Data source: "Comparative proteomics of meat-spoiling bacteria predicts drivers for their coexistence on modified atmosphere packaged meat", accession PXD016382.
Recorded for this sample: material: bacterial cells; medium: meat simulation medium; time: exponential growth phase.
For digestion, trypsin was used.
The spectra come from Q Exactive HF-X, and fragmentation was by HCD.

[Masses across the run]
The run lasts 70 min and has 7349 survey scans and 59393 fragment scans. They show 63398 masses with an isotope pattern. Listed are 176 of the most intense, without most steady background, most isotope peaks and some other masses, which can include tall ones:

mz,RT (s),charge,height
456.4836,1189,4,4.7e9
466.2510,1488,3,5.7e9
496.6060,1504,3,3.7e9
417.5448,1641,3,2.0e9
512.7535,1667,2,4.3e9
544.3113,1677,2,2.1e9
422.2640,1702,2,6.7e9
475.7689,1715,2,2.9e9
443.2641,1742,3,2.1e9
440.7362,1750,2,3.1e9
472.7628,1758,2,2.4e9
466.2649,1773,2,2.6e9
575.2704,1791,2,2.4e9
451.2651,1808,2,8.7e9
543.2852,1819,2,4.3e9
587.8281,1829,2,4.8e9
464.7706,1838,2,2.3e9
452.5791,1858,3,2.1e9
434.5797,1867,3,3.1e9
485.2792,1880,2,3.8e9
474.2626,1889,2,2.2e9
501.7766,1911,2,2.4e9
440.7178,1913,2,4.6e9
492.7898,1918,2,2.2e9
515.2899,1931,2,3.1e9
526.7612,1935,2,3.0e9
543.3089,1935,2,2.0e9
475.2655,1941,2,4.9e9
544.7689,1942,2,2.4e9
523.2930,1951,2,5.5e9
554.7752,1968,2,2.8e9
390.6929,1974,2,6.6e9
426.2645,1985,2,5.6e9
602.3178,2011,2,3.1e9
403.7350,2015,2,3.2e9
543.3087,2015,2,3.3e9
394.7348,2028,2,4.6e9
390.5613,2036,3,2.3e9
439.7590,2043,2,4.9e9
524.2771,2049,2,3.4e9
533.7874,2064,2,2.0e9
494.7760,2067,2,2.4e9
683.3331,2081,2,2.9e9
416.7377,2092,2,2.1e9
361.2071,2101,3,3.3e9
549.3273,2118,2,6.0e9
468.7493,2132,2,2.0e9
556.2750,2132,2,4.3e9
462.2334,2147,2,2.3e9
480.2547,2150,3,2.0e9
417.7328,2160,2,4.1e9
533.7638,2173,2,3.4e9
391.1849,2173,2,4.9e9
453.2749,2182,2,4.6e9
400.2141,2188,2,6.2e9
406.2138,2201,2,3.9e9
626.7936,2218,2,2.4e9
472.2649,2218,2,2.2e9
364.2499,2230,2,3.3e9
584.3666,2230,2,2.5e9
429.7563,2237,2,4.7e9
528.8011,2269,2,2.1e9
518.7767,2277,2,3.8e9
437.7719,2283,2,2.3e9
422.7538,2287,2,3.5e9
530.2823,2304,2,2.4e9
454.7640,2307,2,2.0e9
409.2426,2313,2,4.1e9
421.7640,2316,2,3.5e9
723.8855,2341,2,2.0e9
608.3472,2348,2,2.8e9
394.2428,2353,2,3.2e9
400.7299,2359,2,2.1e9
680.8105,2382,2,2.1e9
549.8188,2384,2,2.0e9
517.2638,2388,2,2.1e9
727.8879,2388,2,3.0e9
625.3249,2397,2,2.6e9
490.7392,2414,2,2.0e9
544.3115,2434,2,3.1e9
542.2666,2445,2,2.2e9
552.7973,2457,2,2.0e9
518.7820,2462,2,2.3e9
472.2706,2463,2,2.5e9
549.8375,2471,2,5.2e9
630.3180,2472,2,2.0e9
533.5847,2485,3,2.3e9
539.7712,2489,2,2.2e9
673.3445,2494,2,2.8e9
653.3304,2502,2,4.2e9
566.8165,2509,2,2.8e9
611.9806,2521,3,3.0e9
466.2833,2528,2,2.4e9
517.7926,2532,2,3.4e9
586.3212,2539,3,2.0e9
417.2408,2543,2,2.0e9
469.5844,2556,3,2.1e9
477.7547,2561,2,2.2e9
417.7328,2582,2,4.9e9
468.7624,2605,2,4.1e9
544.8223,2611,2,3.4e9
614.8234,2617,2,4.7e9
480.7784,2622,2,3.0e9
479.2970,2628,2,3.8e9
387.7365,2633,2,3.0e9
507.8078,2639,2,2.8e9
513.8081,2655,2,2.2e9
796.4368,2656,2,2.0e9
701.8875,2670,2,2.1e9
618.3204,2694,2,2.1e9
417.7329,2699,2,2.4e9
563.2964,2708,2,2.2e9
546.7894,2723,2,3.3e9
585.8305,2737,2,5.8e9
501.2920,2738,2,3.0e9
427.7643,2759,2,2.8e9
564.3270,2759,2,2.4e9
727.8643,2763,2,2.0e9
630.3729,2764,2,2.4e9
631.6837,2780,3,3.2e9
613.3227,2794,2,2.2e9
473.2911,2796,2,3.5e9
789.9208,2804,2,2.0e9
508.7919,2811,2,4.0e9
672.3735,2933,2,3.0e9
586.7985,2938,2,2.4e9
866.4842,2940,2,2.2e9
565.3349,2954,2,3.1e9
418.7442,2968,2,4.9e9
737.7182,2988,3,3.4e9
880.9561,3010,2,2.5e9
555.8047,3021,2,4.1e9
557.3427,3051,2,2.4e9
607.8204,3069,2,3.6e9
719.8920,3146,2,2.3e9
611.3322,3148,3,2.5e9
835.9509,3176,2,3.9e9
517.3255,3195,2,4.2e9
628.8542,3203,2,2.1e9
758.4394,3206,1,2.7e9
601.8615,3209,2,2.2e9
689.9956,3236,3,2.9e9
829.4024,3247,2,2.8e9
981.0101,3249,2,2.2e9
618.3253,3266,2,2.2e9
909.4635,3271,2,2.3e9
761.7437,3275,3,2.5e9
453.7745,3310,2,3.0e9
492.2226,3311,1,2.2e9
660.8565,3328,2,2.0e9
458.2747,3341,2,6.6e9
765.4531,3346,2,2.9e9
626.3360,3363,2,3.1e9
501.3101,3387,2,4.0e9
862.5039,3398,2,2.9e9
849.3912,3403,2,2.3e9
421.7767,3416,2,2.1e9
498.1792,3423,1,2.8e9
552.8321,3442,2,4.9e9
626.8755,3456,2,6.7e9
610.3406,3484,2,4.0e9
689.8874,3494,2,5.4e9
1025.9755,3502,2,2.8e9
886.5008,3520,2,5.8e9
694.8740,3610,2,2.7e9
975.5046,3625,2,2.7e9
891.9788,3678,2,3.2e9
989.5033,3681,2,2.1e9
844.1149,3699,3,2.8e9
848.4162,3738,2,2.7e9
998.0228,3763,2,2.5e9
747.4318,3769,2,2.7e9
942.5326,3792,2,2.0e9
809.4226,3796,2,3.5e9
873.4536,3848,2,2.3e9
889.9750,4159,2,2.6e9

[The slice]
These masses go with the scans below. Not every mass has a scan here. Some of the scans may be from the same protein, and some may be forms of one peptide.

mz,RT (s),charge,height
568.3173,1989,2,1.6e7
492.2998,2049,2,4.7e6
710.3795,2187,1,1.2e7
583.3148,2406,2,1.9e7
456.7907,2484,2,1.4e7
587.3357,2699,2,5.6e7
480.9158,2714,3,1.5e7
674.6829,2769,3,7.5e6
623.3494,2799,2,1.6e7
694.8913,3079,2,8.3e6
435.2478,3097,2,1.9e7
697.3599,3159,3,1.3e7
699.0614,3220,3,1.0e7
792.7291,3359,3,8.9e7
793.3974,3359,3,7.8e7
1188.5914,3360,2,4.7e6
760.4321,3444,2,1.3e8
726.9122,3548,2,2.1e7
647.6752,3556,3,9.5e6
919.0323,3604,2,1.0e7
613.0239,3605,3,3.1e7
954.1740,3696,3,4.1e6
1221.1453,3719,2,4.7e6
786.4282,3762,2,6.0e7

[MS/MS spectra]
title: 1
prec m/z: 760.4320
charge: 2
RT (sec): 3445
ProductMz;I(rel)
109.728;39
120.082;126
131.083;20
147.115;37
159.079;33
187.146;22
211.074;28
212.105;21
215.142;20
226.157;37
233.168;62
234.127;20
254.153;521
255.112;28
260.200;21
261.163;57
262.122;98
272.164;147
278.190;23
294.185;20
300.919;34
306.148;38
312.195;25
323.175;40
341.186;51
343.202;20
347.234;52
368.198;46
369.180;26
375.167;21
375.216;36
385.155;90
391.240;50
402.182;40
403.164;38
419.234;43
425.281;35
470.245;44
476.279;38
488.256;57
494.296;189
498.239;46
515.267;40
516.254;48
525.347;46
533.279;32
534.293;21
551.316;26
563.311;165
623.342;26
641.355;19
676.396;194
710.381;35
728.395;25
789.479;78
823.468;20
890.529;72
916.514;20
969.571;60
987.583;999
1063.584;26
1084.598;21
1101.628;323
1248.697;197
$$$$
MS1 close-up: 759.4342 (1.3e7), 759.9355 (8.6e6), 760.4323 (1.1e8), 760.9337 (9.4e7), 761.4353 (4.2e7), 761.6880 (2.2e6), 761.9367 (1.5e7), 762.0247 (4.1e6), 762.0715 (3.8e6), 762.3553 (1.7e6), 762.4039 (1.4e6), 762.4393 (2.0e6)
Peak assignments: 147.115: y1, 260.200: y2, 347.234: y3, 476.279: y4, 563.311: y5, 676.396: y6, 789.479: y7, 890.529: y8, 987.583: y9, 494.296: y9^2, 1101.628: y10, 551.316: y10^2, 1248.697: y11, 159.079: b2, 272.164: b3, 419.234: b4, 533.279: b5, 969.571: y9-18, 1084.598: y10-17, 254.153: b3-18, 515.267: b5-18, 516.254: b5-17, 131.083: a2, 391.240: a4, 187.146: internal TI-28, 212.105: internal NP, 215.142: internal TI, 233.168: internal IF-28, 234.127: internal FN-28, 261.163: internal IF, 262.122: internal FN, 294.185: internal PTI-18, 312.195: internal PTI, 425.281: internal PTII, 641.355: internal PTIISE, 120.082: imm F
Proposed peptides:
* GTIFNPTIISESIK	99%

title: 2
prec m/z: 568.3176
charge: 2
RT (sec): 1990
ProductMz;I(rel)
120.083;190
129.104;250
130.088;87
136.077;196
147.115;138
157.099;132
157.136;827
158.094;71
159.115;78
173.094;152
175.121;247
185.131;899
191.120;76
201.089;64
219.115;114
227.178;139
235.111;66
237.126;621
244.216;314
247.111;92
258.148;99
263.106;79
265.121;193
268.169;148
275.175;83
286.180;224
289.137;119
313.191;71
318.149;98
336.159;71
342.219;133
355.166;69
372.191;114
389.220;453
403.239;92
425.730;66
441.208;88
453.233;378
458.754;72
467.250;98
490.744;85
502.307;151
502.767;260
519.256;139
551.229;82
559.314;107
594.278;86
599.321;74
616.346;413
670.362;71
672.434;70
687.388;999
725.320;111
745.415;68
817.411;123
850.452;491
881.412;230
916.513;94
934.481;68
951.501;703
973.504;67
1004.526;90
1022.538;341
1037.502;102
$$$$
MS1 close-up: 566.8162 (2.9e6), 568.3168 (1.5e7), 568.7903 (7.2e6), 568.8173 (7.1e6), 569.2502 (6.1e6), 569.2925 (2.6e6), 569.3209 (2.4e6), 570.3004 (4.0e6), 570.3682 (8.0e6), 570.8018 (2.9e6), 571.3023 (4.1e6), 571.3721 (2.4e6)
Peak assignments: 147.115: y1, 275.175: y2, 389.220: y3, 502.307: y4, 616.346: y5, 687.388: y6, 850.452: y7, 425.730: y7^2, 951.501: y8, 1022.538: y9, 185.131: b2, 286.180: b3, 129.104: y1-18, 130.088: y1-17, 258.148: y2-17, 372.191: y3-17, 599.321: y5-17, 670.362: y6-17, 934.481: y8-17, 467.250: y8-18^2, 1004.526: y9-18, 502.767: y9-18^2, 268.169: b3-18, 157.136: a2, 559.314: parent-18^2, 173.094: internal AT, 235.111: internal YA, 237.126: internal TY-28, 247.111: internal TY-18, 265.121: internal TY, 318.149: internal ATY-18, 336.159: internal ATY, 136.077: imm Y
Proposed peptides:
* IATYANINQK	99%
Probably mixed in: VGVGVMHYM(ox)K/2 at m/z 568.79, with 157.099: b2, 313.191: b4, 594.278: y4, 725.320: y5, 881.412: y7, 1037.502: y9

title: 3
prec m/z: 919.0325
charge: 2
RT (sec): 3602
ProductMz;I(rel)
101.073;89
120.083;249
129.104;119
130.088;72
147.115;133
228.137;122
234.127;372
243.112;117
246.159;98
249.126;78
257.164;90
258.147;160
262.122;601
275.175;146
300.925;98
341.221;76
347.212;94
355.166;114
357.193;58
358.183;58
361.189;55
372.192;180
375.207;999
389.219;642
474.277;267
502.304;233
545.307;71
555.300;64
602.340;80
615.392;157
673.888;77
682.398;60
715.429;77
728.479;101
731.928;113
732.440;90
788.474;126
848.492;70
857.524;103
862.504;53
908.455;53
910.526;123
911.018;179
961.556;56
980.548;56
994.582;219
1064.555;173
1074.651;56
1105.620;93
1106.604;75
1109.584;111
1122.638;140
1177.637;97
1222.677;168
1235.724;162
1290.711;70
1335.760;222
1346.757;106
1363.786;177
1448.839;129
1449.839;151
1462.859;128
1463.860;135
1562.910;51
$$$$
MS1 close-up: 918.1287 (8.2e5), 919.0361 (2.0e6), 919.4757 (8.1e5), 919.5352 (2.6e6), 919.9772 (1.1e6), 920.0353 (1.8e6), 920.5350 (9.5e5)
Peak assignments: 147.115: y1, 275.175: y2, 389.219: y3, 502.304: y4, 615.392: y5, 728.479: y6, 857.524: y7, 994.582: y8, 1122.638: y9, 1235.724: y10, 1363.786: y11, 682.398: y11^2, 1462.859: y12, 731.928: y12^2, 788.474: y13^2, 262.122: b2, 375.207: b3, 474.277: b4, 602.340: b5, 715.429: b6, 980.548: b8, 1109.584: b9, 555.300: b9^2, 1222.677: b10, 1335.760: b11, 1448.839: b12, 129.104: y1-18, 130.088: y1-17, 257.164: y2-18, 258.147: y2-17, 372.192: y3-17, 1105.620: y9-17, 1346.757: y11-17, 673.888: y11-17^2, 357.193: b3-18, 358.183: b3-17, 234.127: a2, 347.212: a3, 910.526: parent-17^2, 228.137: internal VQ, 243.112: internal NQ, 341.221: internal LVQ, 101.073: imm Q, 120.083: imm F, 1449.839: b12+i, 1463.860: y12+i
Proposed peptides:
* NFLVQLQHELLINQK	99%

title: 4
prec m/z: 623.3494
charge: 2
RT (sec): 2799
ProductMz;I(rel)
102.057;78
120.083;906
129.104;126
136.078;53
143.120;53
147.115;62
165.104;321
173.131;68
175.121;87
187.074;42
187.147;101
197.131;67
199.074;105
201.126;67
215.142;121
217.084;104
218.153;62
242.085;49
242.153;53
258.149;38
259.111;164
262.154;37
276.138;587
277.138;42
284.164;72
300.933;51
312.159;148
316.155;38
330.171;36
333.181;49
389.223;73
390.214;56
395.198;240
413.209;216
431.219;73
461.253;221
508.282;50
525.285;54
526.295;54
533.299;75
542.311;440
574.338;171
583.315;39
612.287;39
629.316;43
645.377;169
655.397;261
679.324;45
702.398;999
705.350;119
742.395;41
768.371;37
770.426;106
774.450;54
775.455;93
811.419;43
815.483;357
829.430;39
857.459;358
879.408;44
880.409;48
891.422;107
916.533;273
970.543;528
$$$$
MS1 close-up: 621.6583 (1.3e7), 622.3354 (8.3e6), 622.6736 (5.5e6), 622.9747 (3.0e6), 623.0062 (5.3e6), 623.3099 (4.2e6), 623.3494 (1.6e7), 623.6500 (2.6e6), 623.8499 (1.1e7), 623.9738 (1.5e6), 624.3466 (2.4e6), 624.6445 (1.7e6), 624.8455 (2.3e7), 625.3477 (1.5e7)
Peak assignments: 175.121: y1, 262.154: y2, 390.214: y3, 461.253: y4, 574.338: y5, 645.377: y6, 702.398: y7, 815.483: y8, 916.533: y9, 217.084: b2, 330.171: b3, 431.219: b4, 199.074: b2-18, 312.159: b3-18, 413.209: b4-18, 526.295: b5-18, 583.315: b6-18, 102.057: a1, 242.153: internal LGA
Proposed peptides:
* ESLTLGAIAQSR	99%
Probably mixed in: KAWENLSFGEGDTVDAK/3 at m/z 622.98, with 147.115: y1, 218.153: y2, 333.181: y3, 533.299: y5, 629.316: b5, 705.350: y7, 742.395: b6, 829.430: b7, 891.422: y9

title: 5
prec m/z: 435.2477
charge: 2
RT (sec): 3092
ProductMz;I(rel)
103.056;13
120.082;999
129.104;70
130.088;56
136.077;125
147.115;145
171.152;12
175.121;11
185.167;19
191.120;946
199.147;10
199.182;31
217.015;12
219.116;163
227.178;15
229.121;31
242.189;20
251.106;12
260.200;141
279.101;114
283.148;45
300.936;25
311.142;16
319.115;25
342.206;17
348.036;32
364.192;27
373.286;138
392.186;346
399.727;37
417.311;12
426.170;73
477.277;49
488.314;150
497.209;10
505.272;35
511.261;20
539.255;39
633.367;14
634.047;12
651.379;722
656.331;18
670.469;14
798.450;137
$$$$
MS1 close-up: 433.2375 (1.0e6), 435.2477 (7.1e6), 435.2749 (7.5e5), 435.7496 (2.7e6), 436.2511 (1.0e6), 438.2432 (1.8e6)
Peak assignments: 147.115: y1, 260.200: y2, 373.286: y3, 488.314: y4, 651.379: y5, 798.450: y6, 399.727: y6^2, 219.116: b2, 497.209: b4, 129.104: y1-18, 130.088: y1-17, 242.189: y2-18, 633.367: y5-18, 191.120: a2, 199.182: internal LI-28, 227.178: internal LI, 229.121: internal DL, 251.106: internal YD-28, 279.101: internal YD, 283.148: internal FY-28, 311.142: internal FY, 342.206: internal DLI, 392.186: internal YDL, 426.170: internal FYD, 505.272: internal YDLI, 539.255: internal FYDL, 120.082: imm F, 136.077: imm Y
Proposed peptides:
* AFYDLIK	95%

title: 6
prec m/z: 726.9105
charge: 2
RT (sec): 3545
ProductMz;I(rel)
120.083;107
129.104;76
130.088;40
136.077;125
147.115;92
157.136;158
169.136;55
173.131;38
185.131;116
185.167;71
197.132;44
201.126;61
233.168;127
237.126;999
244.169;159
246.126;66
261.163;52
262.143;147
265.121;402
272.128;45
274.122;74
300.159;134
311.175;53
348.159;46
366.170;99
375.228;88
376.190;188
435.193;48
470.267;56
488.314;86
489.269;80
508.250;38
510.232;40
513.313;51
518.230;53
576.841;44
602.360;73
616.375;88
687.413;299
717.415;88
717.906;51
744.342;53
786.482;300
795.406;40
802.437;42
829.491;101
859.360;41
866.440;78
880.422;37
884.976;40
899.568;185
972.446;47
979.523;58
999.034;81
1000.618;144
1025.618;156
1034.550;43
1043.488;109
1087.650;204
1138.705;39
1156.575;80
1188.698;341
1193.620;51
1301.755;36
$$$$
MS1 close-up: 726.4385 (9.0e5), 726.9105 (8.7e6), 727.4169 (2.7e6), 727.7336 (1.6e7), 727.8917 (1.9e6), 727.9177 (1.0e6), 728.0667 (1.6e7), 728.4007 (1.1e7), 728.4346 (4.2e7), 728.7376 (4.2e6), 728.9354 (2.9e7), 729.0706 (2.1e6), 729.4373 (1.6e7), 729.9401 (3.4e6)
Peak assignments: 147.115: y1, 262.143: y2, 375.228: y3, 488.314: y4, 616.375: y5, 687.413: y6, 786.482: y7, 899.568: y8, 1000.618: y9, 1087.650: y10, 1188.698: y11, 265.121: b2, 366.170: b3, 129.104: y1-18, 130.088: y1-17, 348.159: b3-18, 435.193: b4-18, 237.126: a2, 717.906: parent-18^2, 470.267: internal QLLD, 136.077: imm Y
Proposed peptides:
* TYTSTLVAQLLDK	99%

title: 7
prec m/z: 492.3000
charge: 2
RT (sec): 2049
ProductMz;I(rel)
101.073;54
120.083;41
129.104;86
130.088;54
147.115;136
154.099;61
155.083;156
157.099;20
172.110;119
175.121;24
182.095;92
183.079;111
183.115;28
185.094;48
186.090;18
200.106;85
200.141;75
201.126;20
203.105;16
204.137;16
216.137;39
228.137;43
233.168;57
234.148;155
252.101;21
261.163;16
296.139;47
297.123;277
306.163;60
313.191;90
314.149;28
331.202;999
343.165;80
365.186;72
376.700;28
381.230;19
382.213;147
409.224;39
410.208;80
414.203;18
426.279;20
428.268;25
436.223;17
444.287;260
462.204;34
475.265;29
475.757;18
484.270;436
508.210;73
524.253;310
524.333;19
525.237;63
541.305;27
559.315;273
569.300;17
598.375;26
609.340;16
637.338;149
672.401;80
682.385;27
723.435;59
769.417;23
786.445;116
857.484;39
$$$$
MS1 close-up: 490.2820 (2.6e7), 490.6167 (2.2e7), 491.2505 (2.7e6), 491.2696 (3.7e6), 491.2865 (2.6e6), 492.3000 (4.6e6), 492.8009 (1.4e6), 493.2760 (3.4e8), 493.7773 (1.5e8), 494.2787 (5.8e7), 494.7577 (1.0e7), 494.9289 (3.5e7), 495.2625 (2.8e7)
Peak assignments: 175.121: y1, 524.333: y4, 723.435: y6, 261.163: b2, 233.168: a2, 120.083: imm F
Proposed peptides:
* FIAQHIVR	45%
* another sequence or form	55%

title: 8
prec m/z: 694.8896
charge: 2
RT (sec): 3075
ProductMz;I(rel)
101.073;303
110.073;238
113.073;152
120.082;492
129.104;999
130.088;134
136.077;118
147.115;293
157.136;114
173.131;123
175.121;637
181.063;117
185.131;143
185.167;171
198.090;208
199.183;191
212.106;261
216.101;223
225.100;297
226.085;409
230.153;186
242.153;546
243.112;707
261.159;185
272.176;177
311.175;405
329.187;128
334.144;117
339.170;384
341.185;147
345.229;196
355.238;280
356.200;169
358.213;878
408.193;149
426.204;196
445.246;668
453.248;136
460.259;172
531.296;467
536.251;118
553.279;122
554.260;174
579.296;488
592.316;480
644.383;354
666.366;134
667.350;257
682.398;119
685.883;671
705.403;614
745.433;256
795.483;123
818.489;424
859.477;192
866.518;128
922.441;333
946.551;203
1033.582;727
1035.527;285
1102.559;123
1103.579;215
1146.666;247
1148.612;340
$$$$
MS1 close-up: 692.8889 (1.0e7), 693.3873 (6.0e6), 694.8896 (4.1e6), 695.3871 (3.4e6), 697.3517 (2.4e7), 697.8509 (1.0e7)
Peak assignments: 147.115: y1, 261.159: y2, 358.213: y3, 445.246: y4, 592.316: y5, 705.403: y6, 818.489: y7, 946.551: y8, 1033.582: y9, 1146.666: y10, 243.112: b2, 356.200: b3, 129.104: y1-18, 130.088: y1-17, 341.185: y3-17, 225.100: b2-18, 226.085: b2-17, 339.170: b3-17, 426.204: b4-17, 553.279: b5-18, 554.260: b5-17, 666.366: b6-18, 667.350: b6-17, 101.073: a1, 685.883: parent-18^2, 198.090: internal SQ-18, 212.106: internal PN, 216.101: internal SQ, 311.175: internal ISQ-18, 329.187: internal ISQ, 120.082: imm F
Proposed peptides:
* QNISQIIFSPNK	99%
Probably mixed in: IQLISTEGEFPR/2 at m/z 695.38, with 175.121: y1, 242.153: b2, 272.176: y2, 355.238: b3, 922.441: y8, 1035.527: y9, 1148.612: y10

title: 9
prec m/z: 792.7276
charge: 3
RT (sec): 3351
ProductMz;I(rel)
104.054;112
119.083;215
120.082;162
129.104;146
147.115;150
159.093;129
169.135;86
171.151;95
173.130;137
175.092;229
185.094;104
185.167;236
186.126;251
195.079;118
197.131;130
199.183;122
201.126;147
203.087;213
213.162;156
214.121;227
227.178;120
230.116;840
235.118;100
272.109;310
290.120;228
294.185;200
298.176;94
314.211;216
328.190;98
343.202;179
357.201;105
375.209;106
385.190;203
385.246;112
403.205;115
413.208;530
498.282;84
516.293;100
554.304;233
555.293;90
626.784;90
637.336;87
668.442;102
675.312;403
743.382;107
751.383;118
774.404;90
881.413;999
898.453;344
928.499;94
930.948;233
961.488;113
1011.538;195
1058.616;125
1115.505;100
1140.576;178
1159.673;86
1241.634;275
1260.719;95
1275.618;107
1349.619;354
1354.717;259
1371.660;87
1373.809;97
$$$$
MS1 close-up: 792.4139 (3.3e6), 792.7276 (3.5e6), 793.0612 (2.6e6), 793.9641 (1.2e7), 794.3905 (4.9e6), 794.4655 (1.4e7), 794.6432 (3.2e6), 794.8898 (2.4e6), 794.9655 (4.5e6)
Peak assignments: 147.115: y1, 294.185: y2, 554.304: y4, 1115.505: y9, 626.784: y10^2, 1349.619: y11, 675.312: y11^2, 881.413: y15^2, 930.948: y16^2, 203.087: b2, 290.120: b3, 403.205: b4, 516.293: b5, 129.104: y1-18, 637.336: y5-18, 272.109: b3-18, 385.190: b4-18, 498.282: b5-18, 175.092: a2, 375.209: a4, 314.211: internal SIL, 413.208: internal PSLD, 104.054: imm M, 120.082: imm F
Proposed peptides:
* MASILVPSLDPHESDETPYFK	95%

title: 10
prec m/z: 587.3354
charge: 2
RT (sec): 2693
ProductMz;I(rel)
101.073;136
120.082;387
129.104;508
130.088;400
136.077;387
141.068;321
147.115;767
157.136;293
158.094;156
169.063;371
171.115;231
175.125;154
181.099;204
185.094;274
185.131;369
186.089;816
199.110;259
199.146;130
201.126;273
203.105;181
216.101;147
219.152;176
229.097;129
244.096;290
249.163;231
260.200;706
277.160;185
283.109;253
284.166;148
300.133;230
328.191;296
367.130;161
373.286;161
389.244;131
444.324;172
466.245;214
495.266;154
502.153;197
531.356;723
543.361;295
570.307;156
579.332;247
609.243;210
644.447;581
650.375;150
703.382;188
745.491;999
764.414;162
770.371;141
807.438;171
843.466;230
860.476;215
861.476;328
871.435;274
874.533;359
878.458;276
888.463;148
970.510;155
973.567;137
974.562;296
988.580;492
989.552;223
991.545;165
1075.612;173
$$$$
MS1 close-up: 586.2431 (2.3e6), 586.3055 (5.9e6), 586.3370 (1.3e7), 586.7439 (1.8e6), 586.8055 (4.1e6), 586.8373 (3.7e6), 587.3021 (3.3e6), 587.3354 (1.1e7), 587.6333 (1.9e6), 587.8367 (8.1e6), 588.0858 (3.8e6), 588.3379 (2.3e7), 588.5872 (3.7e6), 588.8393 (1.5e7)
Peak assignments: 147.115: y1, 260.200: y2, 373.286: y3, 444.324: y4, 531.356: y5, 644.447: y6, 745.491: y7, 874.533: y8, 988.580: y9, 186.089: b2, 300.133: b3, 129.104: y1-18, 130.088: y1-17, 169.063: b2-17, 283.109: b3-17, 158.094: a2
Proposed peptides:
* ANNETISAIIK	99%

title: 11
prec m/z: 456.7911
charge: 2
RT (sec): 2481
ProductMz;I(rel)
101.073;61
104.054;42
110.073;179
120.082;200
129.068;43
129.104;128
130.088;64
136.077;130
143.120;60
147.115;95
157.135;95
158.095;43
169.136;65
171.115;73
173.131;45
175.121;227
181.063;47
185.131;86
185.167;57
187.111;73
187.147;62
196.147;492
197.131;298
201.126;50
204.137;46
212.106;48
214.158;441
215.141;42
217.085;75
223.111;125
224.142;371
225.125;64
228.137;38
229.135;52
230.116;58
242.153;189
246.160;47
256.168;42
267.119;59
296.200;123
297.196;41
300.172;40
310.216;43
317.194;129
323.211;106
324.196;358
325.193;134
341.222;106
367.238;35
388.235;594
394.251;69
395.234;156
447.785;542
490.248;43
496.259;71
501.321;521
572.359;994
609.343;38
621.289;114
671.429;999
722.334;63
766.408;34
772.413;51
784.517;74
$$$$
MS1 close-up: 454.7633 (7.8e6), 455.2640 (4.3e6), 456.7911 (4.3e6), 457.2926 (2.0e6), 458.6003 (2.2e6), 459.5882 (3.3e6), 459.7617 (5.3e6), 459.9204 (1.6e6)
Peak assignments: 175.121: y1, 246.160: y2, 317.194: y3, 388.235: y4, 501.321: y5, 572.359: y6, 671.429: y7, 784.517: y8, 242.153: b2, 341.222: b3, 158.095: y1-17, 229.135: y2-17, 300.172: y3-17, 224.142: b2-18, 225.125: b2-17, 323.211: b3-18, 324.196: b3-17, 394.251: b4-18, 395.234: b4-17, 101.073: a1, 214.158: a2, 447.785: parent-18^2, 143.120: internal VA-28, 157.135: internal AL-28, 171.115: internal VA, 185.131: internal AL, 256.168: internal ALA
Proposed peptides:
* QLVALAAAR	99%

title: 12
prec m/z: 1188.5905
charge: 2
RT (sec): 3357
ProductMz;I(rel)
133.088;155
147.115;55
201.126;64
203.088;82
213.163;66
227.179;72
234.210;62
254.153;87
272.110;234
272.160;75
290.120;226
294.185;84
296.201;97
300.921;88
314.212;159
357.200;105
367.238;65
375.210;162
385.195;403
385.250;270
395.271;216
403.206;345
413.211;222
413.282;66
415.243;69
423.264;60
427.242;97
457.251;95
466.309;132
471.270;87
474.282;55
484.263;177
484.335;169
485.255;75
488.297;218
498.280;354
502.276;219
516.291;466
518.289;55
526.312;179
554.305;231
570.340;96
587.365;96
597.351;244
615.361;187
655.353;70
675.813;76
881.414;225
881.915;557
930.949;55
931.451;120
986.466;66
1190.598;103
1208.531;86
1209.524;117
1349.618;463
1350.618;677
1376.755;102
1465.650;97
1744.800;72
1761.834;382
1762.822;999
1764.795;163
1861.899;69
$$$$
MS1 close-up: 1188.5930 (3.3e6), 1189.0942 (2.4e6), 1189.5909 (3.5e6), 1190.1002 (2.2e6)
Same neutral mass as scan 9, at another charge and at about the same time. Shared peaks include that scan's b4, b5, y1, y2, y4, y11, y15^2 and y16^2.
Peak assignments: 147.115: y1, 294.185: y2, 457.251: y3, 554.305: y4, 655.353: y5, 986.466: y8, 1349.618: y11, 1761.834: y15, 881.414: y15^2, 930.949: y16^2, 203.088: b2, 290.120: b3, 403.206: b4, 516.291: b5, 615.361: b6, 1744.800: y15-17, 272.110: b3-18, 385.195: b4-18, 498.280: b5-18, 597.351: b6-18, 375.210: a4, 488.297: a5, 587.365: a6, 296.201: internal SIL-18, 314.212: internal SIL, 385.250: internal ASIL, 413.211: internal PSLD, 413.282: internal SILV, 931.451: y16^2+i, 1350.618: y11+i
Proposed peptides:
* MASILVPSLDPHESDETPYFK	95%

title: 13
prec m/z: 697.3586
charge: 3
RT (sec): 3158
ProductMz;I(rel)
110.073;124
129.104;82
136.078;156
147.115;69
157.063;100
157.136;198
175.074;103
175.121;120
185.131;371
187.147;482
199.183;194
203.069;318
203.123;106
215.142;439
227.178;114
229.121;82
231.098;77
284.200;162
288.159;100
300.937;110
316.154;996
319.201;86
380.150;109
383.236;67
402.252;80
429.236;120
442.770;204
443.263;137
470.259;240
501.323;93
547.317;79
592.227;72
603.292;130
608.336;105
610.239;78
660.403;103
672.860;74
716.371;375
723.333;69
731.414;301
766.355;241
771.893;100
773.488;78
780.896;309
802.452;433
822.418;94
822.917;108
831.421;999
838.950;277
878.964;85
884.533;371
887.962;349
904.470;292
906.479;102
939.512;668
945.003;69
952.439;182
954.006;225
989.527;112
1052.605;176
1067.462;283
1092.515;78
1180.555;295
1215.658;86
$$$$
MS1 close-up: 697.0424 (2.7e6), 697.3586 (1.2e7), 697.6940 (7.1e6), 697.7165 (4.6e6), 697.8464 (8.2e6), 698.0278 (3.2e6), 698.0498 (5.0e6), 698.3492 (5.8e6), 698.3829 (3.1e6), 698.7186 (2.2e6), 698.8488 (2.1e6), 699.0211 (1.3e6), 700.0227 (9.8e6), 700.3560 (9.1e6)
Peak assignments: 175.121: y1, 402.252: y3, 501.323: y4, 731.414: y6, 802.452: y7, 939.512: y8, 470.259: y8^2, 1052.605: y9, 1215.658: y10, 608.336: y10^2, 672.860: y11^2, 716.371: y12^2, 780.896: y13^2, 831.421: y14^2, 887.962: y15^2, 203.069: b2, 316.154: b3, 429.236: b4, 771.893: y13-18^2, 822.418: y14-18^2, 878.964: y15-18^2, 175.074: a2, 288.159: a3, 199.183: internal LL-28, 227.178: internal LL, 229.121: internal DL, 380.150: internal SEY, 110.073: imm H, 136.078: imm Y, 822.917: y14-18^2+i
Proposed peptides:
* SDLLTESEYIHATEVLNR	99%
Probably mixed in: TLLDWYNQEGR/2 at m/z 697.85, with 215.142: b2, 603.292: y5, 766.355: y6, 952.439: y7, 1067.462: y8, 1180.555: y9

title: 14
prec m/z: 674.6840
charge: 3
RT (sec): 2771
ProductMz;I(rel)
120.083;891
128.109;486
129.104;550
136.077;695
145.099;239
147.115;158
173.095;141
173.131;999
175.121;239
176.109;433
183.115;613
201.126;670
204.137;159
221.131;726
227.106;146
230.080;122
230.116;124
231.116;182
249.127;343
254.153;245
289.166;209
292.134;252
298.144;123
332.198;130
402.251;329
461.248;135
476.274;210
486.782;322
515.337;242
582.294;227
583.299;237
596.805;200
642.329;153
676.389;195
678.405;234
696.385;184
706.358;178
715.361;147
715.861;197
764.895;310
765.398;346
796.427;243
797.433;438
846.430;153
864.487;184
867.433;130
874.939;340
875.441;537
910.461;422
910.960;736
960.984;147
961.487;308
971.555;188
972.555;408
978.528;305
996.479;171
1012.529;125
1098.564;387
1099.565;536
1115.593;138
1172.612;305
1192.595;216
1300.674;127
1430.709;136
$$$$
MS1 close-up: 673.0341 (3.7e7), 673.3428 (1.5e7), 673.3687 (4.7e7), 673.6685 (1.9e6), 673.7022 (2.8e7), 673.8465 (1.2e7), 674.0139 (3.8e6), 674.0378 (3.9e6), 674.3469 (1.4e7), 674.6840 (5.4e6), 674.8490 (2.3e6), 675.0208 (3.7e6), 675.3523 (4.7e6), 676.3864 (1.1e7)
Peak assignments: 175.121: y1, 289.166: y2, 402.251: y3, 515.337: y4, 678.405: y5, 864.487: y6, 978.528: y7, 1115.593: y8, 1172.612: y9, 1300.674: y10, 715.361: y11^2, 764.895: y12^2, 846.430: y13^2, 874.939: y14^2, 910.461: y15^2, 960.984: y16^2, 201.126: b2, 1098.564: y8-17, 642.329: y10-17^2, 706.358: y11-18^2, 183.115: b2-18, 254.153: b3-18, 173.131: a2, 145.099: internal TA-28, 173.095: internal TA, 230.116: internal TAG, 292.134: internal AGY, 136.077: imm Y, 715.861: y11^2+i, 765.398: y12^2+i, 875.441: y14^2+i, 910.960: y15^2+i, 961.487: y16^2+i, 1099.565: y8-17+i
Proposed peptides:
* VTAGYVEQGHNWYIINR isolated at M+2	99%

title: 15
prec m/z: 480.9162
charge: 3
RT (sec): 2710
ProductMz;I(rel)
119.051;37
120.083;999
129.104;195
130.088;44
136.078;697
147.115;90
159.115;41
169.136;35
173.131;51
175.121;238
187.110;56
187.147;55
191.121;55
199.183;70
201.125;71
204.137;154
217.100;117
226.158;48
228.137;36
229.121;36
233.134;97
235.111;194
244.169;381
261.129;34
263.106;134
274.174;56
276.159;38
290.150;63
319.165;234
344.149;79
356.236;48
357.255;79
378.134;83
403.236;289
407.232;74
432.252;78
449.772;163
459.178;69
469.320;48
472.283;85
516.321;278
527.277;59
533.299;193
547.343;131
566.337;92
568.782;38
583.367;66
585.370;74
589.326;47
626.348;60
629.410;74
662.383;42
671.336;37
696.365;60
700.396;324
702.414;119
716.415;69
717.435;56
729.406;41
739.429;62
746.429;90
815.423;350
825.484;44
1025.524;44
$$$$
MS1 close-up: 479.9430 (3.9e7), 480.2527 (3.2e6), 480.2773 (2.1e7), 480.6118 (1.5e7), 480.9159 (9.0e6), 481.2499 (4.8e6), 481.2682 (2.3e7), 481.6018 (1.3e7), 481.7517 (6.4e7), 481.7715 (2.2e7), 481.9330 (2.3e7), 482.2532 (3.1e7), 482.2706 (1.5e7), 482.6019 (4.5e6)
Peak assignments: 175.121: y1, 547.343: y4, 274.174: y4^2, 1025.524: y8, 671.336: y11^2, 187.110: b2, 568.782: y9-17^2, 159.115: a2, 120.083: imm F
Proposed peptides:
* VSTQDFTDPFKR	90%

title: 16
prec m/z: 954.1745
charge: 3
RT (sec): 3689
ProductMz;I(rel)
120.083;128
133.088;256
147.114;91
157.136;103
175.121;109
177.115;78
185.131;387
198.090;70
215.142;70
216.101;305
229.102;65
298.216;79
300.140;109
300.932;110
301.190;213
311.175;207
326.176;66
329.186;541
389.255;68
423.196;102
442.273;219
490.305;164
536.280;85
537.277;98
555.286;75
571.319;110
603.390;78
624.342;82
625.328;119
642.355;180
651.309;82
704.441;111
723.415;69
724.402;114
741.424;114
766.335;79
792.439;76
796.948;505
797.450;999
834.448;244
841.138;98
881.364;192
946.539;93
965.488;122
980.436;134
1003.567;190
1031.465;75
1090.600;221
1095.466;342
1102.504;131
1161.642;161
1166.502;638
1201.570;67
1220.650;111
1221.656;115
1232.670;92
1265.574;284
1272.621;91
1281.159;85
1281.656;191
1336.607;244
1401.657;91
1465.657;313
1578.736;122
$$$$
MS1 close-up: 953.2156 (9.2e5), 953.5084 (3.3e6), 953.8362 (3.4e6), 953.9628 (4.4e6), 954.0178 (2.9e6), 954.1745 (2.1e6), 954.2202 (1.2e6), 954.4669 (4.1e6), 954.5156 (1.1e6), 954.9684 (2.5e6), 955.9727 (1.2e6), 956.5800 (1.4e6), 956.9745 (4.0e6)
Peak assignments: 175.121: y1, 389.255: y3, 490.305: y4, 603.390: y5, 704.441: y6, 946.539: y8, 1003.567: y9, 1090.600: y10, 1161.642: y11, 1232.670: y12, 1281.159: y24^2, 185.131: b2, 298.216: b3, 1272.621: y24-17^2, 157.136: a2, 198.090: internal ASG-18, 216.101: internal ASG, 326.176: internal LPD, 625.328: internal PDLLGE, 120.083: imm F, 1281.656: y24^2+i
Proposed peptides:
* IALPDLLGEHDFASFAASGNQTITTIR isolated at M+2	90%

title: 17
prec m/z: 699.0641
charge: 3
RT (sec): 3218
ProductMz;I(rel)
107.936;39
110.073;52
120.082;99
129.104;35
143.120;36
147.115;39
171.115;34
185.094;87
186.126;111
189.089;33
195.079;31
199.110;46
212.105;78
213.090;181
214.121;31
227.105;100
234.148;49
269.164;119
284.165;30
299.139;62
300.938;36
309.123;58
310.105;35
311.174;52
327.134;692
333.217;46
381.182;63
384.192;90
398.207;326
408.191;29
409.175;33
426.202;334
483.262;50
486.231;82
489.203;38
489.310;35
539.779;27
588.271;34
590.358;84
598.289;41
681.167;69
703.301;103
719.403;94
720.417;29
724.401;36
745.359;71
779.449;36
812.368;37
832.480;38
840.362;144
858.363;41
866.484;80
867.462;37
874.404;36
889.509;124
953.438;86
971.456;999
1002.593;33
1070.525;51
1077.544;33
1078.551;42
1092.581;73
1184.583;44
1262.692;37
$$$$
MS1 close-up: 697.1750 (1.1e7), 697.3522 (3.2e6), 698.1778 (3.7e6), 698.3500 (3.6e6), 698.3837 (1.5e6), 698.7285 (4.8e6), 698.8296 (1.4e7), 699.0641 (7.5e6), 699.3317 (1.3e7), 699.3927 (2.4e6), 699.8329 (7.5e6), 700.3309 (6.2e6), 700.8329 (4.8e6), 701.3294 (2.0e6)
Peak assignments: 147.115: y1, 234.148: y2, 333.217: y3, 489.310: y5, 590.358: y6, 719.403: y7, 832.480: y8, 889.509: y9, 1002.593: y10, 189.089: b2, 779.449: b7, 866.484: b8, 1092.581: b10, 1262.692: b12, 129.104: y1-18, 284.165: b3-18, 110.073: imm H
Proposed peptides:
* STLLNHLSPELGLETGVVSK isolated at M+1	99%

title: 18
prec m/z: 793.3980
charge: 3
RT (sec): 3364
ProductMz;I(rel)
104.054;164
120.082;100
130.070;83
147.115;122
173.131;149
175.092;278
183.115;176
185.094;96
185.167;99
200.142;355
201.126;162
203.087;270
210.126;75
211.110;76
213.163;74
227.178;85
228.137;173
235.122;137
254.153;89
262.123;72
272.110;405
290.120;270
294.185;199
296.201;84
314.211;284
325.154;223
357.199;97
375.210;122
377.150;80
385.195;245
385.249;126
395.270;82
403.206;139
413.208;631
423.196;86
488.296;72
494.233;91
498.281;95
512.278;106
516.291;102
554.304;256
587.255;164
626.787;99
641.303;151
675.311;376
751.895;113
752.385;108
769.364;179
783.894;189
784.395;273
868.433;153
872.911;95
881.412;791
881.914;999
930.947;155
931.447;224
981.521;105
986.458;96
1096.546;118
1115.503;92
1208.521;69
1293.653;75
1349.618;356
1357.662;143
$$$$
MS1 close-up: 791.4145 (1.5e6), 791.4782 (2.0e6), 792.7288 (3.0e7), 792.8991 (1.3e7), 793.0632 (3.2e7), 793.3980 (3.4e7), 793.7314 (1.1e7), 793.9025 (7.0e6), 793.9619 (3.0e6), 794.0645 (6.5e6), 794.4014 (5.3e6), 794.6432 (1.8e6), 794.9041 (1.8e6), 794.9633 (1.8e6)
Peak assignments: 147.115: y1, 294.185: y2, 554.304: y4, 784.395: y6, 986.458: y8, 1115.503: y9, 626.787: y10^2, 1349.618: y11, 675.311: y11^2, 881.412: y15^2, 930.947: y16^2, 203.087: b2, 290.120: b3, 403.206: b4, 516.291: b5, 272.110: b3-18, 385.195: b4-18, 498.281: b5-18, 175.092: a2, 262.123: a3, 375.210: a4, 488.296: a5, 173.131: internal SI-28, 183.115: internal SI-18, 185.094: internal PS, 185.167: internal LV-28, 201.126: internal SI, 213.163: internal LV, 227.178: internal IL, 235.122: internal PH, 296.201: internal SIL-18, 314.211: internal SIL, 385.249: internal ASIL, 413.208: internal PSLD, 104.054: imm M, 120.082: imm F, 881.914: y15^2+i, 931.447: y16^2+i
Proposed peptides:
* MASILVPSLDPHESDETPYFK isolated at M+2	99%

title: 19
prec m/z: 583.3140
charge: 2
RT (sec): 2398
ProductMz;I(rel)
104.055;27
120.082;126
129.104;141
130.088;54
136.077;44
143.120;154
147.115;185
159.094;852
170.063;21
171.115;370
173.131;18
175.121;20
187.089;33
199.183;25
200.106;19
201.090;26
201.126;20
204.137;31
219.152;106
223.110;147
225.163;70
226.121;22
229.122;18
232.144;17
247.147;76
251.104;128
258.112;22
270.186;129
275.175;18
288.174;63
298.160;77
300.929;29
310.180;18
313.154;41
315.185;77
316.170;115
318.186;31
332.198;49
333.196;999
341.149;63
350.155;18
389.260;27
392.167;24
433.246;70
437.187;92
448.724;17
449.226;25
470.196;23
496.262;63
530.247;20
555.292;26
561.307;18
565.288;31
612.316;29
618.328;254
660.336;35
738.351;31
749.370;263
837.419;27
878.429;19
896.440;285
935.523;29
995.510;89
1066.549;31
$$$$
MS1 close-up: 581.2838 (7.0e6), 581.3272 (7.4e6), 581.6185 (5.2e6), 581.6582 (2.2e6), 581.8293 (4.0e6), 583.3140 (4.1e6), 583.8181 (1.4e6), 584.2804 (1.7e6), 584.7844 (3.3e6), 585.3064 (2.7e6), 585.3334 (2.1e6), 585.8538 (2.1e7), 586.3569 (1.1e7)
Peak assignments: 147.115: y1, 204.137: y2, 275.175: y3, 332.198: y4, 433.246: y5, 561.307: y6, 618.328: y7, 749.370: y8, 896.440: y9, 448.724: y9^2, 995.510: y10, 1066.549: y11, 171.115: b2, 270.186: b3, 129.104: y1-18, 130.088: y1-17, 878.429: y9-18, 143.120: a2, 318.186: internal AVF, 449.226: internal AVFM, 104.055: imm M, 120.082: imm F
Proposed peptides:
* VAVFMGQTGAGK	99%

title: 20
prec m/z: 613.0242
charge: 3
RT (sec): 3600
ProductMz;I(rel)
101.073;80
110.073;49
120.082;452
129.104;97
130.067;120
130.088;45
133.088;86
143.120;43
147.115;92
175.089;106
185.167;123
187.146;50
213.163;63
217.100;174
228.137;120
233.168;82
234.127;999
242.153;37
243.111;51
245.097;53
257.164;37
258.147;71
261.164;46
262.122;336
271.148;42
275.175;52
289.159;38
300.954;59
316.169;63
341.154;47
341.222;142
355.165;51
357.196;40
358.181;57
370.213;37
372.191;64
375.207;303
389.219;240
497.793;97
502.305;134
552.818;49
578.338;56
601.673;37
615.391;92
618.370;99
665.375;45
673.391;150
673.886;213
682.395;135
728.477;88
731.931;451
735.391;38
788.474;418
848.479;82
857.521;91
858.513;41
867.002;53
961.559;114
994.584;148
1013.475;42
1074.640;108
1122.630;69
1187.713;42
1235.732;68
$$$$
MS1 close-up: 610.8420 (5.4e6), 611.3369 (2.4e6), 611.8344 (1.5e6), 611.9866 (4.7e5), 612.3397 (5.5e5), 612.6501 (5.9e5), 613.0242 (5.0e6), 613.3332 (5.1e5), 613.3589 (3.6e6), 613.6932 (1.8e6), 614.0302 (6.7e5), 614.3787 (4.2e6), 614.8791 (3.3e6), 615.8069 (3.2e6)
The same neutral mass as scan 3, in a different charge state and at about the same time. Recurring here: scan 3's y5, y6, y7, y8, y10, y11^2, y12^2 and y13^2.
Peak assignments: 147.115: y1, 275.175: y2, 389.219: y3, 502.305: y4, 615.391: y5, 728.477: y6, 857.521: y7, 994.584: y8, 497.793: y8^2, 1235.732: y10, 618.370: y10^2, 682.395: y11^2, 731.931: y12^2, 788.474: y13^2, 262.122: b2, 375.207: b3, 129.104: y1-18, 130.088: y1-17, 257.164: y2-18, 258.147: y2-17, 372.191: y3-17, 552.818: y9-18^2, 673.391: y11-18^2, 673.886: y11-17^2, 245.097: b2-17, 357.196: b3-18, 358.181: b3-17, 234.127: a2, 185.167: internal LV-28, 213.163: internal LV, 228.137: internal VQ, 233.168: internal FL-28, 242.153: internal QL, 243.111: internal NQ, 261.164: internal FL, 341.222: internal LVQ, 370.213: internal QLQ, 101.073: imm Q, 110.073: imm H, 120.082: imm F
Proposed peptides:
* NFLVQLQHELLINQK	99%

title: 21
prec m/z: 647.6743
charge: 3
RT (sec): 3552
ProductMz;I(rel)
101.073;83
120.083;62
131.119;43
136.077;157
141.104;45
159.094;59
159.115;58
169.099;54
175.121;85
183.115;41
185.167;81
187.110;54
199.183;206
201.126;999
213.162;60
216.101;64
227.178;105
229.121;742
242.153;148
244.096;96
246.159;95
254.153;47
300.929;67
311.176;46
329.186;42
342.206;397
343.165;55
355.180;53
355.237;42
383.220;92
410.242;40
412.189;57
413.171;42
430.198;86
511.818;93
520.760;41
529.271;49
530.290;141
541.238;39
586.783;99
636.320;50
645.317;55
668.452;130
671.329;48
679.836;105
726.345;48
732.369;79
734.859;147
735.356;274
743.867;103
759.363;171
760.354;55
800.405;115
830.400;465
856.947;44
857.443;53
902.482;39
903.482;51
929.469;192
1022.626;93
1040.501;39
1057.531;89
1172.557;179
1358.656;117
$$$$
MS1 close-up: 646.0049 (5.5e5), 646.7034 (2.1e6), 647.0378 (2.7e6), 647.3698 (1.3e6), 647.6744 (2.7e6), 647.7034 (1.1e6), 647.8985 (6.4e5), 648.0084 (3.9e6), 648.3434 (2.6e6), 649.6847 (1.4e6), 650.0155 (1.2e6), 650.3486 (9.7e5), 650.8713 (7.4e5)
Peak assignments: 175.121: y1, 246.159: y2, 383.220: y3, 530.290: y4, 645.317: y5, 759.363: y6, 830.400: y7, 929.469: y8, 1057.531: y9, 529.271: y9^2, 1172.557: y10, 586.783: y10^2, 636.320: y11^2, 1358.656: y12, 679.836: y12^2, 743.867: y13^2, 800.405: y14^2, 856.947: y15^2, 229.121: b2, 342.206: b3, 1040.501: y9-17, 520.760: y9-17^2, 734.859: y13-18^2, 735.356: y13-17^2, 201.126: a2, 159.115: internal SV-28, 169.099: internal SV-18, 187.110: internal SV, 199.183: internal II-28, 216.101: internal QS, 227.178: internal II, 242.153: internal IQ, 244.096: internal DQ, 311.176: internal IQS-18, 329.186: internal IQS, 343.165: internal VDQ, 355.237: internal IIQ, 430.198: internal QSVD, 101.073: imm Q, 120.083: imm F, 857.443: y15^2+i
Proposed peptides:
* DIIIQSVDQVANDFHAR	99%

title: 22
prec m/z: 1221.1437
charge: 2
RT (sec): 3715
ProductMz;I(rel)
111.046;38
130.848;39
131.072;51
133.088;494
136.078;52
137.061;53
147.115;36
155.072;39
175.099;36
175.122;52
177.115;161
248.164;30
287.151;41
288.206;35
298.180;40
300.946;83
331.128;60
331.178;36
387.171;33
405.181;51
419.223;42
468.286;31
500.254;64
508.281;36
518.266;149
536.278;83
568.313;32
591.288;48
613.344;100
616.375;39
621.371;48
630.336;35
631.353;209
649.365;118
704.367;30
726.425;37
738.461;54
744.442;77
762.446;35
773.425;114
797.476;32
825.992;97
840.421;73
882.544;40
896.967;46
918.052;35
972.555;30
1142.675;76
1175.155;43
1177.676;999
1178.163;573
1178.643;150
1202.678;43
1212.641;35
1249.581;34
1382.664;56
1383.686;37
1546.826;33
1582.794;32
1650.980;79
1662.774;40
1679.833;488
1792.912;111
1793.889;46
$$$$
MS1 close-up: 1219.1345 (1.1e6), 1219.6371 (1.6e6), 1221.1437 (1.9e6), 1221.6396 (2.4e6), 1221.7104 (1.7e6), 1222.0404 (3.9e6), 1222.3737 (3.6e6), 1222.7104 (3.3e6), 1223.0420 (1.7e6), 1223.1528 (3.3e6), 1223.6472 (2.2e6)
Peak assignments: 175.122: y1, 288.206: y2, 1382.664: y11, 1582.794: y13, 1679.833: y14, 840.421: y14^2, 1792.912: y15, 896.967: y15^2, 536.278: b5, 649.365: b6, 762.446: b7, 518.266: b5-18, 631.353: b6-18, 744.442: b7-18, 508.281: a5, 621.371: a6, 1212.641: parent-17^2, 298.180: internal LPS, 136.078: imm Y
Proposed peptides:
* IGYTTILPSINNTNNNFFELR	90%

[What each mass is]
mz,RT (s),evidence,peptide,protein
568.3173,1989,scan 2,IATYANINQK,divIB
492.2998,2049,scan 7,FIAQHIVR (only a guess),"divIB, if the peptide is right"
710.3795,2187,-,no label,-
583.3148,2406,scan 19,VAVFMGQTGAGK,rsgA
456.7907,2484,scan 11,QLVALAAAR,rsgA
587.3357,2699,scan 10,ANNETISAIIK,Dithiol-disulfide isomerase (A0ABP2B2V9)
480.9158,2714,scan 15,VSTQDFTDPFKR,truA
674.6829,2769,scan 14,VTAGYVEQGHNWYIINR isolated at M+2,divIB
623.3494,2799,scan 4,ESLTLGAIAQSR,rsgA
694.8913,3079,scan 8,QNISQIIFSPNK,divIB
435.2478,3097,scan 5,AFYDLIK,rsgA
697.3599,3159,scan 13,SDLLTESEYIHATEVLNR,rsgA
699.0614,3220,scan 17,STLLNHLSPELGLETGVVSK isolated at M+1,rsgA
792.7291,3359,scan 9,MASILVPSLDPHESDETPYFK,def
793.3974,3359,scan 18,MASILVPSLDPHESDETPYFK isolated at M+2,def
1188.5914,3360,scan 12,MASILVPSLDPHESDETPYFK,def
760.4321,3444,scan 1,GTIFNPTIISESIK,def
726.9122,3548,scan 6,TYTSTLVAQLLDK,Dithiol-disulfide isomerase (A0ABP2B2V9)
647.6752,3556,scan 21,DIIIQSVDQVANDFHAR,truA
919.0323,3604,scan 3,NFLVQLQHELLINQK,Dithiol-disulfide isomerase (A0ABP2B2V9)
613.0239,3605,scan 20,NFLVQLQHELLINQK,Dithiol-disulfide isomerase (A0ABP2B2V9)
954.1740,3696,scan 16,IALPDLLGEHDFASFAASGNQTITTIR isolated at M+2,truA
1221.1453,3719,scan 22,IGYTTILPSINNTNNNFFELR,rsgA
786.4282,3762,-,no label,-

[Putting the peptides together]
- Scans 1, 9, 12 and 18: 2 peptides of Peptide deformylase (def, A0A9Q3SWC3). These scans cover residues 75-109 of its 192 residues.
- Scans 2, 8 and 14: 3 peptides of Cell division protein DivIB (divIB, A0ABM9UZ44). These scans cover residues 57-66, 110-126 and 168-179 of its 252 residues. Scan 7 may belong here too.
- Scans 3, 6, 10 and 20: 3 peptides of Dithiol-disulfide isomerase (C122C_0387, A0ABP2B2V9). These scans cover residues 89-116 and 129-139 of its 202 residues.
- Scans 4, 5, 11, 13, 17, 19 and 22: 7 peptides of Small ribosomal subunit biogenesis GTPase RsgA (rsgA, A0A9Q3SWS1). These scans cover residues 96-104, 114-131, 135-155, 162-193, 265-276 and 282-288 of its 301 residues.
- Scans 15, 16 and 21: 3 peptides of tRNA pseudouridine synthase A (truA, A0A9Q3SWZ4). These scans cover residues 94-110, 122-133 and 150-176 of its 255 residues.